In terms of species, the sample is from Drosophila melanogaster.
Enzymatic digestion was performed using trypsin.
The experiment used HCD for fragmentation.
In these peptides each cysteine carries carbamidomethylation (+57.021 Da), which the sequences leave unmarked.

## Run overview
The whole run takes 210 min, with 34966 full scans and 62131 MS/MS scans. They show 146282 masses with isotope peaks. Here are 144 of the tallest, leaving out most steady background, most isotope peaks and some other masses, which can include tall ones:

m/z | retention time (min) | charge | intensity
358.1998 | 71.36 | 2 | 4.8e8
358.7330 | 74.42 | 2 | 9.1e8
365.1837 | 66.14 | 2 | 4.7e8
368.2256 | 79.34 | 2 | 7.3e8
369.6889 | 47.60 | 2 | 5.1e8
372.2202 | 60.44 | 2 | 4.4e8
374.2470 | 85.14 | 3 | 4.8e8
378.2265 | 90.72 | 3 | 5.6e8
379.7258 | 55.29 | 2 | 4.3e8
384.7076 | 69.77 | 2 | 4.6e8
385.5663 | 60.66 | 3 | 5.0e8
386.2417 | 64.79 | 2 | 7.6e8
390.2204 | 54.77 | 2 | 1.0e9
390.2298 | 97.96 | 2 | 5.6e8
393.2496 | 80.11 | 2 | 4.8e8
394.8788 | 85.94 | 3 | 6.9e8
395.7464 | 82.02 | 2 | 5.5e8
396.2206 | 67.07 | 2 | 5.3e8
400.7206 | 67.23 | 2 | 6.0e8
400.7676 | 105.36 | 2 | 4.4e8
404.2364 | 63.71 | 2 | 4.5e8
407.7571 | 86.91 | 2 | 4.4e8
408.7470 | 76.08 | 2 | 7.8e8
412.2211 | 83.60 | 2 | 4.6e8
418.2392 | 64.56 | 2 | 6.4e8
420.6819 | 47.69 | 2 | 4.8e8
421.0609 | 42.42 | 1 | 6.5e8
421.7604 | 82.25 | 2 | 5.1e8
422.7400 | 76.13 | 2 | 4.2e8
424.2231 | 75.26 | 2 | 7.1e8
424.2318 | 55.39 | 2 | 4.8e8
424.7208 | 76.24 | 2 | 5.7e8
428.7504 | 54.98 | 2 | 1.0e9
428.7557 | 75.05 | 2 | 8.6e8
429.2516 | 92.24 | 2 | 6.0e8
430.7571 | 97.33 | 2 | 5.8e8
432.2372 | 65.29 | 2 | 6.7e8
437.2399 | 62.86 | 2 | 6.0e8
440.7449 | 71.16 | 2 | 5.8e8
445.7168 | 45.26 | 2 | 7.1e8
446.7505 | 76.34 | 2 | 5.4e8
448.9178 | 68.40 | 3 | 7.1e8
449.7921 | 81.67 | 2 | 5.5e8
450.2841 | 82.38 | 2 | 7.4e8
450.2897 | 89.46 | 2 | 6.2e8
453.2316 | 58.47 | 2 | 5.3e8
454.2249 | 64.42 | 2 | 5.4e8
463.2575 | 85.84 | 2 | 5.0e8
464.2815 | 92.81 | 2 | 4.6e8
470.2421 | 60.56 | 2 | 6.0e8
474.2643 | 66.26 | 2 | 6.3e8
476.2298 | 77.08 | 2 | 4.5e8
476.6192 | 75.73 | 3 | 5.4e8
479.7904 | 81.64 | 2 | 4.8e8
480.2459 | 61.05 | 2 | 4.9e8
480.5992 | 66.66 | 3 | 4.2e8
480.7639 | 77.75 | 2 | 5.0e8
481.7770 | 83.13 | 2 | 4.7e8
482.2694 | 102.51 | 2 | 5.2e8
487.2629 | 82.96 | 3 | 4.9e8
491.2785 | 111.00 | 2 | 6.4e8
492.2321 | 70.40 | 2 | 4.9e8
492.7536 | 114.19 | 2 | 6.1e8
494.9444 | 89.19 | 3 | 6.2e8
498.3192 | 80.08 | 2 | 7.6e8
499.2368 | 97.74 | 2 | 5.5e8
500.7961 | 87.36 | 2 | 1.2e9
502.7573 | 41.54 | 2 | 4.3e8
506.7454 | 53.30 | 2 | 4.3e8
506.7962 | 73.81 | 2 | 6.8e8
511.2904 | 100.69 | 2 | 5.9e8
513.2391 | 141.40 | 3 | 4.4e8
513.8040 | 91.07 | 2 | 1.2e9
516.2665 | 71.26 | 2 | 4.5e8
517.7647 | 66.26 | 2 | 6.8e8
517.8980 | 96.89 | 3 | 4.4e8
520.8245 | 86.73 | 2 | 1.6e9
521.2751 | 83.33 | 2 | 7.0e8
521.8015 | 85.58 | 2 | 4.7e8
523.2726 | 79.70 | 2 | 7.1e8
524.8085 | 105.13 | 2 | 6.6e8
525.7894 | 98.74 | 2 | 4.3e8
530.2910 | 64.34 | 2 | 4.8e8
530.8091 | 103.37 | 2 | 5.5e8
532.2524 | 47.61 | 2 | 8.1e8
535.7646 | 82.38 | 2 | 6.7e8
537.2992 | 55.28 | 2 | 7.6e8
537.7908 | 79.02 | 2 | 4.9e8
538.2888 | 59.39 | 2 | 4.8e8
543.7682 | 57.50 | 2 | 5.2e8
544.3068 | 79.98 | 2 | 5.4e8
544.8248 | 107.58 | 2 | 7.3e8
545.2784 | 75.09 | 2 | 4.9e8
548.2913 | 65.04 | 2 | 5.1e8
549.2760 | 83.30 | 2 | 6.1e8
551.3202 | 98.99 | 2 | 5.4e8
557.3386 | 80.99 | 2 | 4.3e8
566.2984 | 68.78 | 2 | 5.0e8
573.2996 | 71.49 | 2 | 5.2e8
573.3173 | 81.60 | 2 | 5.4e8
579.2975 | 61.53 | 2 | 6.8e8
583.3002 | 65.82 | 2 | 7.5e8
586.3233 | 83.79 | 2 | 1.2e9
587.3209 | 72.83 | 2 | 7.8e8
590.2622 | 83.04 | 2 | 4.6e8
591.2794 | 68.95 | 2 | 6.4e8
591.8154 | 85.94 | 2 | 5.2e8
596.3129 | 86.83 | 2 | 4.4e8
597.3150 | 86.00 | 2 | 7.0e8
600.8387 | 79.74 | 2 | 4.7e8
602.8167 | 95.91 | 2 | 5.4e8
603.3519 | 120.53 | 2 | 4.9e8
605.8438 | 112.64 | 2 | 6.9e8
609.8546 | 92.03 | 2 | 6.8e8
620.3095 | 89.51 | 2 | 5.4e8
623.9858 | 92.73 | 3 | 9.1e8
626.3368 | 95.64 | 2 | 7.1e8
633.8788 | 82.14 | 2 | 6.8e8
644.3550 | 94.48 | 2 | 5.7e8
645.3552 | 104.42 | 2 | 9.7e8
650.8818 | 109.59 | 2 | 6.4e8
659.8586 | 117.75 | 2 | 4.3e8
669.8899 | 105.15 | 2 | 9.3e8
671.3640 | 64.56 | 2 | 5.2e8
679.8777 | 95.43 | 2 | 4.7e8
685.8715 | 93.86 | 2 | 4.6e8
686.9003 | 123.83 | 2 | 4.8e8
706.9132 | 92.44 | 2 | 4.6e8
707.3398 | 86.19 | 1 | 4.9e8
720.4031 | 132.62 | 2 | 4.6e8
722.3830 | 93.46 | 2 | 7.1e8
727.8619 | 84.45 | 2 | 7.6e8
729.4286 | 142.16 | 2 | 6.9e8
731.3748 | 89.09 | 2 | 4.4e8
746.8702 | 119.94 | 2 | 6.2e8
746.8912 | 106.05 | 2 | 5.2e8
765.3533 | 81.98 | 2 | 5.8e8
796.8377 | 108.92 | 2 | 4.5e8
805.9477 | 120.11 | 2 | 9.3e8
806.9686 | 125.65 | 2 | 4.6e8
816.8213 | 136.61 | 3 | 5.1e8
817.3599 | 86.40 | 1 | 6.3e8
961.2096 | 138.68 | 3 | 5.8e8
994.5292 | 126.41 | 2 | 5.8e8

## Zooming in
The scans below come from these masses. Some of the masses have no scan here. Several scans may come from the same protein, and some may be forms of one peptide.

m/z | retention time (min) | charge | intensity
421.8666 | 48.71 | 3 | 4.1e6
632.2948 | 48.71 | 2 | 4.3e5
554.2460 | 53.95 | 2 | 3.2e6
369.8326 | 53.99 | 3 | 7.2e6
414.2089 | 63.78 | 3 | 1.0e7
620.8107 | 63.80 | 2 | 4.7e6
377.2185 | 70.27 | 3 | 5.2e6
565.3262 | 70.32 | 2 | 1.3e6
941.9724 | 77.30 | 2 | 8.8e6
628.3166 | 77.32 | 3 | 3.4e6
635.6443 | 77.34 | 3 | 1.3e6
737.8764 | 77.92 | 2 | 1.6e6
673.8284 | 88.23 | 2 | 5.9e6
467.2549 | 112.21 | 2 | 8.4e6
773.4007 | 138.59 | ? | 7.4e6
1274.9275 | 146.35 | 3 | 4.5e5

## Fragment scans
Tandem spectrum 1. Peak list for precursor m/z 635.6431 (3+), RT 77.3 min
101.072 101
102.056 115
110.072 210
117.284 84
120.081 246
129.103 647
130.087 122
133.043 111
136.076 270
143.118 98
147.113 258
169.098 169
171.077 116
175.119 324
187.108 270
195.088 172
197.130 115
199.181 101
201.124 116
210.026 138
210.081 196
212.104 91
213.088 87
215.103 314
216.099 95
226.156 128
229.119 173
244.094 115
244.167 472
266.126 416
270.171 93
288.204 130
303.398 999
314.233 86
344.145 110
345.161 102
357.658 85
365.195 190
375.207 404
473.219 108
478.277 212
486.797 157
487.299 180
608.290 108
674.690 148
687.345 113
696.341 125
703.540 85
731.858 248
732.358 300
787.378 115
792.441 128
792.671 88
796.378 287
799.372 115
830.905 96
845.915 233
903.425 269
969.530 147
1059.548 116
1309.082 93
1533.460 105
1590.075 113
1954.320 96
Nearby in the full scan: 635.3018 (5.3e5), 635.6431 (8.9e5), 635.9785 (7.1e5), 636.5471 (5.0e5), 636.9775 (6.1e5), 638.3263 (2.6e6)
Peak assignments: {"175.119": "y1 +R", "288.204": "y2 +I", "487.299": "y5 +AGA", "696.341": "y15++", "731.858": "y16++ +A", "796.378": "y17++ +E", "845.915": "y18++ +V", "903.425": "y19++ +D", "215.103": "b2 +VD", "787.378": "y17-H2O++", "187.108": "a2", "212.104": "int(GGP)", "344.145": "int(DVE)", "101.072": "imm. Q", "102.056": "imm. E", "732.358": "y16++ isotope"}
Match: VDVEANVEGGGPSGQAGAIR, carrying a sodium ion in place of a proton (+21.982 Da) at an undetermined site
Confidence in the match: toss-up, 40%
Protein: Small ribosomal subunit protein uS9m (mRpS9, Q8SXF0), if the peptide is right

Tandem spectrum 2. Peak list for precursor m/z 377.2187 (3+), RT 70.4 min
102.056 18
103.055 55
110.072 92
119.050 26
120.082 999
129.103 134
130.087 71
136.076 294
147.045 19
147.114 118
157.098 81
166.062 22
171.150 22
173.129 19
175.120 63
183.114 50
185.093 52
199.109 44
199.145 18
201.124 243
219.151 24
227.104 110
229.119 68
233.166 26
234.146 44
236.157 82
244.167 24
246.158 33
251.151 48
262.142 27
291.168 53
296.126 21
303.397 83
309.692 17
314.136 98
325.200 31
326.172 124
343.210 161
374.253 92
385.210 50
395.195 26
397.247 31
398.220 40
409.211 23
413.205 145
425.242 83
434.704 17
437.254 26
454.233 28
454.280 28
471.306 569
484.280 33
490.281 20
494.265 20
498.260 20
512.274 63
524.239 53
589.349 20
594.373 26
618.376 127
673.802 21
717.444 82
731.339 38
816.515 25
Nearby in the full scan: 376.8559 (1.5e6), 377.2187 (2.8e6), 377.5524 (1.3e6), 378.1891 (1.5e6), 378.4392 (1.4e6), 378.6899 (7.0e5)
Peak assignments: {"147.114": "y1 +K", "374.253": "y3 +AR", "471.306": "y4 +P", "236.157": "y4++", "618.376": "y5 +F", "309.692": "y5++", "717.444": "y6 +V", "816.515": "y7 +V", "185.093": "b2 +SP", "314.136": "b3 +E", "413.205": "b4 +V", "512.274": "b5 +V", "129.103": "y1-H2O", "130.087": "y1-NH3", "454.280": "y4-NH3", "296.126": "b3-H2O", "395.195": "b4-H2O", "494.265": "b5-H2O", "157.098": "a2", "385.210": "a4", "484.280": "a5", "171.150": "int(VV-CO)", "199.109": "int(PE-CO)", "199.145": "int(VV)", "201.124": "int(EV-CO)", "227.104": "int(PE)", "229.119": "int(EV)", "325.200": "int(PAR)", "326.172": "int(PEV)", "425.242": "int(PEVV)", "102.056": "imm. E", "120.082": "imm. F"}
Match: SPEVVFPARK
Confidence in the match: near certain, 99%
Protein: Small ribosomal subunit protein uS9m (mRpS9, Q8SXF0)
Probably mixed in: FLHYNYGSK [z=3] - y2 234.146, y3 291.168, b3 398.220, y4 454.233, y6 731.339

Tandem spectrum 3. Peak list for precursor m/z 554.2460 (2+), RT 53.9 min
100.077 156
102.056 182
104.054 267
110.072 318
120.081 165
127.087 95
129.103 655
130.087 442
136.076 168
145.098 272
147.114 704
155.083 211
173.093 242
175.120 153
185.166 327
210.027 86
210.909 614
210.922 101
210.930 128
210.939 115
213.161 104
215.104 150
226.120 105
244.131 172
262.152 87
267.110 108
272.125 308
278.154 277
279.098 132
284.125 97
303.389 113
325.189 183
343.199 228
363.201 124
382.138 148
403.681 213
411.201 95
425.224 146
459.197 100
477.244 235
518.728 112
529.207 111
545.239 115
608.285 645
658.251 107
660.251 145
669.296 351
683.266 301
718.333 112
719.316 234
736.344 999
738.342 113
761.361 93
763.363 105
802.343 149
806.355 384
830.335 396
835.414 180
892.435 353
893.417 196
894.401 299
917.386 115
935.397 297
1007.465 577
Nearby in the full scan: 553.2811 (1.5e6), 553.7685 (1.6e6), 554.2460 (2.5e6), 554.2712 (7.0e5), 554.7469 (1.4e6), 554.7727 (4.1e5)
Peak assignments: {"147.114": "y1 +K", "278.154": "y2 +M", "425.224": "y3 +F", "669.296": "y5 +DE", "806.355": "y6 +H", "403.681": "y6++", "935.397": "y7 +E", "518.728": "y8++ +T", "173.093": "b2 +AT", "683.266": "b6", "830.335": "b7 +F", "129.103": "y1-H2O", "130.087": "y1-NH3", "917.386": "y7-H2O", "459.197": "y7-H2O++", "155.083": "b2-H2O", "284.125": "b3-H2O", "145.098": "a2", "802.343": "a7", "545.239": "precursor-H2O++", "382.138": "int(EHD)", "529.207": "int(HDEF)", "102.056": "imm. E", "104.054": "imm. M", "110.072": "imm. H", "120.081": "imm. F"}
Match: ATEHDEFMK
Confidence in the match: near certain, 99%
Protein: Small ribosomal subunit protein uS9m (mRpS9, Q8SXF0)

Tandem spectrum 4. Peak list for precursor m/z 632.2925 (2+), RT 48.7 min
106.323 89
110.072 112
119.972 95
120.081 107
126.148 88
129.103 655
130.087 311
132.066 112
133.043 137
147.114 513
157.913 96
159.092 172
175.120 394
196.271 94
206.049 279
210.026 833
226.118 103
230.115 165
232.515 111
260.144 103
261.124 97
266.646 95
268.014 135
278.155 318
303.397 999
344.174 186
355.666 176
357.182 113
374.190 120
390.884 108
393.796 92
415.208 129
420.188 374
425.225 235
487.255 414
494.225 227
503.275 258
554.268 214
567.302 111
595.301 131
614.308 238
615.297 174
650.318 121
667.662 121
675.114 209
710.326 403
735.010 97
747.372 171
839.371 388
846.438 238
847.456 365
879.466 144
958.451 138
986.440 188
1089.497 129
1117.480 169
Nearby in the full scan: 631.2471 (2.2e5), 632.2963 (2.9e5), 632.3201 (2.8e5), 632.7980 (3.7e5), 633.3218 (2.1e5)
Relative to scan 3, this peptide measures about 156.09 Da heavier. Shared peaks include that scan's y1, y2 and y3. Shifted by that mass: that scan's b6 to 839.371 (b7 here), b7 to 986.440 (b8 here).
Peak assignments: {"147.114": "y1 +K", "278.155": "y2 +M", "425.225": "y3 +F", "554.268": "y4 +E", "595.301": "b5", "710.326": "b6 +D", "355.666": "b6++", "839.371": "b7 +E", "420.188": "b7++", "986.440": "b8 +F", "1117.480": "b9 +M", "129.103": "y1-H2O", "130.087": "y1-NH3", "260.144": "y2-H2O", "567.302": "a5", "110.072": "imm. H", "120.081": "imm. F"}
Match: RATEHDEFMK
Confidence in the match: very likely, 90%
Protein: Small ribosomal subunit protein uS9m (mRpS9, Q8SXF0)

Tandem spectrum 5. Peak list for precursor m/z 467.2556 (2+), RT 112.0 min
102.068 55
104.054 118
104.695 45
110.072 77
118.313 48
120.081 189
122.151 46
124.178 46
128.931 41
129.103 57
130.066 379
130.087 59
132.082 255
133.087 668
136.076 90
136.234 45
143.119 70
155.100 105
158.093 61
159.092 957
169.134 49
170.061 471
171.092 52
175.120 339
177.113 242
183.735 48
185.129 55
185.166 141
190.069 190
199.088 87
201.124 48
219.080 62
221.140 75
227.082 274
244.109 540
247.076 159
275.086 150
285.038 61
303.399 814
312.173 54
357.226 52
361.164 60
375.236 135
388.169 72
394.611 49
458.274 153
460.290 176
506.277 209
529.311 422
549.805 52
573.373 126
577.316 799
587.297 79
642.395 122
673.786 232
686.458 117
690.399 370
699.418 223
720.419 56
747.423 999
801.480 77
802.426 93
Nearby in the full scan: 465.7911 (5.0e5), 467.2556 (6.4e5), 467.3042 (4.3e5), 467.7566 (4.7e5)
Peak assignments: {"175.120": "y1 +R", "375.236": "y3 +SL", "506.277": "y4 +M", "577.316": "y5 +A", "690.399": "y6 +I", "747.423": "y7 +G", "244.109": "b2 +WG", "158.093": "y1-NH3", "357.226": "y3-H2O", "104.054": "imm. M", "159.092": "imm. W"}
Match: WGIAMSLR
Confidence in the match: near certain, 99%
Protein: Small ribosomal subunit protein uS9m (mRpS9, Q8SXF0)

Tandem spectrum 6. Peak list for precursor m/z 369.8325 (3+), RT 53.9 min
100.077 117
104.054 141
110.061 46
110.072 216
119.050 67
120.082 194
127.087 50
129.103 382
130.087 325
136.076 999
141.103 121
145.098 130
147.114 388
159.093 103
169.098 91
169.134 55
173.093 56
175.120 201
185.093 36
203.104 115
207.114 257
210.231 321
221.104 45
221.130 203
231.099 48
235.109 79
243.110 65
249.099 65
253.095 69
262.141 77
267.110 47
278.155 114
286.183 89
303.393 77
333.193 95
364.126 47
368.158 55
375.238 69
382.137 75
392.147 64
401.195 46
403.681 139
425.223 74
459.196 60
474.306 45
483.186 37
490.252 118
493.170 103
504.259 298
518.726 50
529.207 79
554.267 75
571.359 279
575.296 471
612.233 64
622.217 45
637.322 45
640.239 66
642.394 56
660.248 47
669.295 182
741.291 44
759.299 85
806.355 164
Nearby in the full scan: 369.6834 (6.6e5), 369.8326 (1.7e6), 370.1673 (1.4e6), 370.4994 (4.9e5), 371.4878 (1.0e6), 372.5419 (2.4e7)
Same neutral mass as scan 3, at another charge and at about the same time. Recurring here: that scan's b2, y1, y2, y3, y5, y6, y6++ and y8++.
Peak assignments: {"147.114": "y1 +K", "278.155": "y2 +M", "425.223": "y3 +F", "554.267": "y4 +E", "669.295": "y5 +D", "806.355": "y6 +H", "403.681": "y6++", "518.726": "y8++ +TE", "173.093": "b2 +AT", "129.103": "y1-H2O", "130.087": "y1-NH3", "459.196": "y7-H2O++", "145.098": "a2", "364.126": "int(EHD-H2O)", "368.158": "int(TEH)", "382.137": "int(EHD)", "392.147": "int(DEF)", "483.186": "int(TEHD)", "529.207": "int(HDEF)", "104.054": "imm. M", "110.072": "imm. H", "120.082": "imm. F"}
Match: ATEHDEFMK
Confidence in the match: near certain, 99%
Protein: Small ribosomal subunit protein uS9m (mRpS9, Q8SXF0)

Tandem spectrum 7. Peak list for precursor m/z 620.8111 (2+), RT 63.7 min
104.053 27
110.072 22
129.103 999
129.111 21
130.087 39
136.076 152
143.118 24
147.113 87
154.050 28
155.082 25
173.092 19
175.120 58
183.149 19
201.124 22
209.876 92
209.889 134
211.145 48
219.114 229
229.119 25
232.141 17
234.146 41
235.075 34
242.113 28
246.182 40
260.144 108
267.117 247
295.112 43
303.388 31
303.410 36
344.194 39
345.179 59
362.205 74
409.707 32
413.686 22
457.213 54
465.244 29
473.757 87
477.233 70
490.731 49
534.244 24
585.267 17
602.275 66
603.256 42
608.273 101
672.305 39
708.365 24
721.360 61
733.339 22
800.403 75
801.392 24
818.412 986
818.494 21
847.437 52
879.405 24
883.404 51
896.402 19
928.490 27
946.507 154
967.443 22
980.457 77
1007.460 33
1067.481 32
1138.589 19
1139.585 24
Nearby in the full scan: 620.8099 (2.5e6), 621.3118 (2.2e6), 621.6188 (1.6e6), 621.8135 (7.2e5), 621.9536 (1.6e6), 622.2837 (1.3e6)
Peak assignments: {"147.113": "y1 +K", "234.146": "y2 +S", "362.205": "y3 +Q", "477.233": "y4 +D", "608.273": "y5 +M", "721.360": "y6 +L", "818.412": "y7 +P", "409.707": "y7++", "946.507": "y8 +K", "473.757": "y8++", "295.112": "b2 +YM", "129.103": "y1-H2O", "130.087": "y1-NH3", "344.194": "y3-H2O", "345.179": "y3-NH3", "800.403": "y7-H2O", "801.392": "y7-NH3", "928.490": "y8-H2O", "465.244": "y8-NH3++", "267.117": "a2", "183.149": "int(PL-CO)", "211.145": "int(PL)", "260.144": "int(MK)", "457.213": "int(PLMD)", "672.305": "int(PLMDQS)", "104.053": "imm. M", "136.076": "imm. Y"}
Match: YMKPLMDQSK
Confidence in the match: near certain, 99%
Protein: Small ribosomal subunit protein uS9m (mRpS9, Q8SXF0)

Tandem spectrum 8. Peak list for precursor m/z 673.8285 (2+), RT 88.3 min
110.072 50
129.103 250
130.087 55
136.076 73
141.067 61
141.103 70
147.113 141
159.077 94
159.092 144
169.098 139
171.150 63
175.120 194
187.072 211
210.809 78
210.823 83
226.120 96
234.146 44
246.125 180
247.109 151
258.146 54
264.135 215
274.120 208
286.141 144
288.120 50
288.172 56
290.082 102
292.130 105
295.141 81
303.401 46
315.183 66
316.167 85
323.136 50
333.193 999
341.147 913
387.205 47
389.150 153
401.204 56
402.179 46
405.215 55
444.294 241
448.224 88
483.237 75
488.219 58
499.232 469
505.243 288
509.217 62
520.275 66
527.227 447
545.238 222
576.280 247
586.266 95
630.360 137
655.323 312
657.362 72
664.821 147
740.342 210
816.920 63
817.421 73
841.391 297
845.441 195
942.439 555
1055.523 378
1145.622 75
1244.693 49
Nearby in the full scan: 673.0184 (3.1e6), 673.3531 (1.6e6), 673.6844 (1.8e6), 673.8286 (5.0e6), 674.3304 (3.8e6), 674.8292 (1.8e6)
Peak assignments: {"175.120": "y1 +R", "740.342": "y5", "841.391": "y6 +T", "942.439": "y7 +T", "1055.523": "y8 +I", "292.130": "b2 +QY", "405.215": "b3 +I", "274.120": "b2-H2O", "387.205": "b3-H2O", "264.135": "a2", "664.821": "precursor-H2O++", "136.076": "imm. Y"}
Match: QYITTYECLR
Confidence in the match: near certain, 99%
Protein: Small ribosomal subunit protein uS9m (mRpS9, Q8SXF0)
Probably mixed in: GEVVCEVVTAKPLDASQSK [z=3] - y1 147.113, b2 187.072, y2 234.146, b3 286.141, y5 520.275, b5 545.238, y8 845.441, y11 1145.622, y12 1244.693

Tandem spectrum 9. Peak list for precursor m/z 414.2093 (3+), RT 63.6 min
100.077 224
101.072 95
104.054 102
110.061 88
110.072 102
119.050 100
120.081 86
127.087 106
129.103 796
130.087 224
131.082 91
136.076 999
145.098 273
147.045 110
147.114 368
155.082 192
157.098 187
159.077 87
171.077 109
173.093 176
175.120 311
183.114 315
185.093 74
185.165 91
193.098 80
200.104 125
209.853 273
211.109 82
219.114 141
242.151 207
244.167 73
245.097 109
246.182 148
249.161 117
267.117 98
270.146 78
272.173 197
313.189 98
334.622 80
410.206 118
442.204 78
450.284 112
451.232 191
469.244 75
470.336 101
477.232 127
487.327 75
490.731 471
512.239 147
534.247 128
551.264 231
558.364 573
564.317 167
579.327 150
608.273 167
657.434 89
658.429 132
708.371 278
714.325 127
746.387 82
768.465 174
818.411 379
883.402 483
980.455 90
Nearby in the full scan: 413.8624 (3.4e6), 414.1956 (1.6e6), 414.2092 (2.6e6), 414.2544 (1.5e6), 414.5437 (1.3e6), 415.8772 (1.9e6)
Same neutral mass as scan 7, in a different charge state and at about the same time. Shared peaks include that scan's y1, y4, y5 and y7.
Peak assignments: {"147.114": "y1 +K", "477.232": "y4 +DQS", "608.273": "y5 +M", "818.411": "y7 +PL", "129.103": "y1-H2O", "130.087": "y1-NH3", "173.093": "y3-NH3++", "746.387": "b6-H2O", "267.117": "a2", "101.072": "imm. Q", "104.054": "imm. M", "136.076": "imm. Y"}
Match: YMKPLMDQSK
Confidence in the match: very likely, 90%
Protein: Small ribosomal subunit protein uS9m (mRpS9, Q8SXF0)

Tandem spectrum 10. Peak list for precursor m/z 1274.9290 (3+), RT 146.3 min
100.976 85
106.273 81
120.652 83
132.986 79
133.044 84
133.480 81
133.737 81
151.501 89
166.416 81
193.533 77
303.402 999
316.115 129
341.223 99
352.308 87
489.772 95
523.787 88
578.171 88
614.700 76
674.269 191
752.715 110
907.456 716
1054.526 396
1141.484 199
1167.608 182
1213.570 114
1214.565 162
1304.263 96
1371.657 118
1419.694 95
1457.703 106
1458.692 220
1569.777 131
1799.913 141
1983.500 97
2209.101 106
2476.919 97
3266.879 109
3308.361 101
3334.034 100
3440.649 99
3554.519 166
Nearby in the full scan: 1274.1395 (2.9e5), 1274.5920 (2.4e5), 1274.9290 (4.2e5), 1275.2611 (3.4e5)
Peak assignments: {"907.456": "y8", "1054.526": "y9 +F", "1167.608": "y10 +L", "1141.484": "b11", "316.115": "int(DAE)"}
Match: HLANMMGADAETFTQEDIDEAISYLFPSGLYDQK as its M+2 isotope
Confidence in the match: toss-up, 60%
Protein: Small ribosomal subunit protein uS9m (mRpS9, Q8SXF0), if the peptide is right

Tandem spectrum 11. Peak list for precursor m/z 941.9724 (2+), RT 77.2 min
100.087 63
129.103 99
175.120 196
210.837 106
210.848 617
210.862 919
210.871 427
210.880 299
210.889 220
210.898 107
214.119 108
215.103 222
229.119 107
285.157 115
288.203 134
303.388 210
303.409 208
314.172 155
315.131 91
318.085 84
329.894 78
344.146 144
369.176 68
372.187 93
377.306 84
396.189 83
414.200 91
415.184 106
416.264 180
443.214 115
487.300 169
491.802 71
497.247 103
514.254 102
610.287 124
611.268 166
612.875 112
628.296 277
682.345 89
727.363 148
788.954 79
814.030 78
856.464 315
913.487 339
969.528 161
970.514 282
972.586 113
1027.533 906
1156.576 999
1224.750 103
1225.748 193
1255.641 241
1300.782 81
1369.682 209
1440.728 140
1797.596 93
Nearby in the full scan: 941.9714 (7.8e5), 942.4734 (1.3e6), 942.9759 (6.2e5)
Peak assignments: {"175.120": "y1 +R", "288.203": "y2 +I", "416.264": "y4 +GA", "487.300": "y5 +A", "856.464": "y9", "913.487": "y10 +G", "970.514": "y11 +G", "1027.533": "y12 +G", "1156.576": "y13 +E", "1255.641": "y14 +V", "1369.682": "y15 +N", "1440.728": "y16 +A", "215.103": "b2 +VD", "314.172": "b3 +V", "443.214": "b4 +E", "514.254": "b5 +A", "628.296": "b6 +N", "727.363": "b7 +V", "610.287": "b6-H2O", "611.268": "b6-NH3", "214.119": "int(NV)", "229.119": "int(VE)", "285.157": "int(ANV)", "315.131": "int(EAN)", "344.146": "int(DVE)", "414.200": "int(VEAN)", "415.184": "int(DVEA)"}
Match: VDVEANVEGGGPSGQAGAIR
Confidence in the match: near certain, 99%
Protein: Small ribosomal subunit protein uS9m (mRpS9, Q8SXF0)

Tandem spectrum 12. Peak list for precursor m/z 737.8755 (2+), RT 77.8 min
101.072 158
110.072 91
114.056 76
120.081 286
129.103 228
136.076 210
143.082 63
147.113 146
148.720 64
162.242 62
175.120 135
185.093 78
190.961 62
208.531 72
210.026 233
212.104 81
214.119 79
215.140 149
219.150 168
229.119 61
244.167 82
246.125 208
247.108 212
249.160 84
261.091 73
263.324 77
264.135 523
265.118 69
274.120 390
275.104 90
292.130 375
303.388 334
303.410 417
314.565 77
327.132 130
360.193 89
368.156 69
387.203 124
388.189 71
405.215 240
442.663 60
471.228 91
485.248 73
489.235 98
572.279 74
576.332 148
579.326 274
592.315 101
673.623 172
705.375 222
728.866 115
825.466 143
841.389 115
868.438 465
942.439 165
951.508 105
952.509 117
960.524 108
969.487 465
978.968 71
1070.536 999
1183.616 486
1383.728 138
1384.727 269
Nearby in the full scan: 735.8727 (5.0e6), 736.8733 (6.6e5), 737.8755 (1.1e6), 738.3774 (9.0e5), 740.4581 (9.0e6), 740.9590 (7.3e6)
Relative to scan 8, the neutral mass is about 128.09 Da heavier. Shared peaks include that scan's b2 and b3. Shifted by that mass: scan 8's y5 to 868.438 (y6 here), y6 to 969.487 (y7 here), y7 to 1070.536 (y8 here), y8 to 1183.616 (y9 here).
Peak assignments: {"147.113": "y1 +K", "576.332": "y4 +CLR", "705.375": "y5 +E", "868.438": "y6 +Y", "969.487": "y7 +T", "485.248": "y7++", "1070.536": "y8 +T", "1183.616": "y9 +I", "592.315": "y9++", "292.130": "b2 +QY", "405.215": "b3 +I", "129.103": "y1-H2O", "274.120": "b2-H2O", "275.104": "b2-NH3", "387.203": "b3-H2O", "388.189": "b3-NH3", "489.235": "b4-NH3", "101.072": "a1", "264.135": "a2", "728.866": "precursor-H2O++", "215.140": "int(IT)", "247.108": "int(TY-H2O)", "265.118": "int(TY)", "136.076": "imm. Y"}
Match: QYITTYECLRK
Confidence in the match: near certain, 99%
Protein: Small ribosomal subunit protein uS9m (mRpS9, Q8SXF0)

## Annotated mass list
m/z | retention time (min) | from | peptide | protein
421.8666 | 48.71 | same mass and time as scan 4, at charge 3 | RATEHDEFMK | mRpS9
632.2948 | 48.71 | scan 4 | RATEHDEFMK | mRpS9
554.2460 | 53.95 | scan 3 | ATEHDEFMK | mRpS9
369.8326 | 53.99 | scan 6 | ATEHDEFMK | mRpS9
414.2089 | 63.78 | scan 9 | YMKPLMDQSK | mRpS9
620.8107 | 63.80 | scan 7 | YMKPLMDQSK | mRpS9
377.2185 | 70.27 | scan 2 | SPEVVFPARK | mRpS9
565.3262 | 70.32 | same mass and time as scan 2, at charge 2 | SPEVVFPARK | mRpS9
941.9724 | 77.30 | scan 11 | VDVEANVEGGGPSGQAGAIR | mRpS9
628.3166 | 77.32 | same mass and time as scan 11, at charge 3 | VDVEANVEGGGPSGQAGAIR | mRpS9
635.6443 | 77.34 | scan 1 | VDVEANVEGGGPSGQAGAIR and a sodium ion in place of a proton (+21.982 Da), position not fixed by the fragments (only a guess) | mRpS9, if the peptide is right
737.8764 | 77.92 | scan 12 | QYITTYECLRK | mRpS9
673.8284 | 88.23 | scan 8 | QYITTYECLR | mRpS9
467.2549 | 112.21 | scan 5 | WGIAMSLR | mRpS9
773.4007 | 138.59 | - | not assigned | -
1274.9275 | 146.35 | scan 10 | HLANMMGADAETFTQEDIDEAISYLFPSGLYDQK as its M+2 isotope (uncertain) | mRpS9, if the peptide is right

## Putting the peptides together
- Scans 2, 3, 4, 5, 6, 7, 8, 9, 11 and 12: 8 peptides of Small ribosomal subunit protein uS9m (mRpS9, Q8SXF0). These scans cover residues 65-74, 126-135, 243-252, 267-277 and 325-352 of its 395 residues. Scans 1 and 10 may belong here too.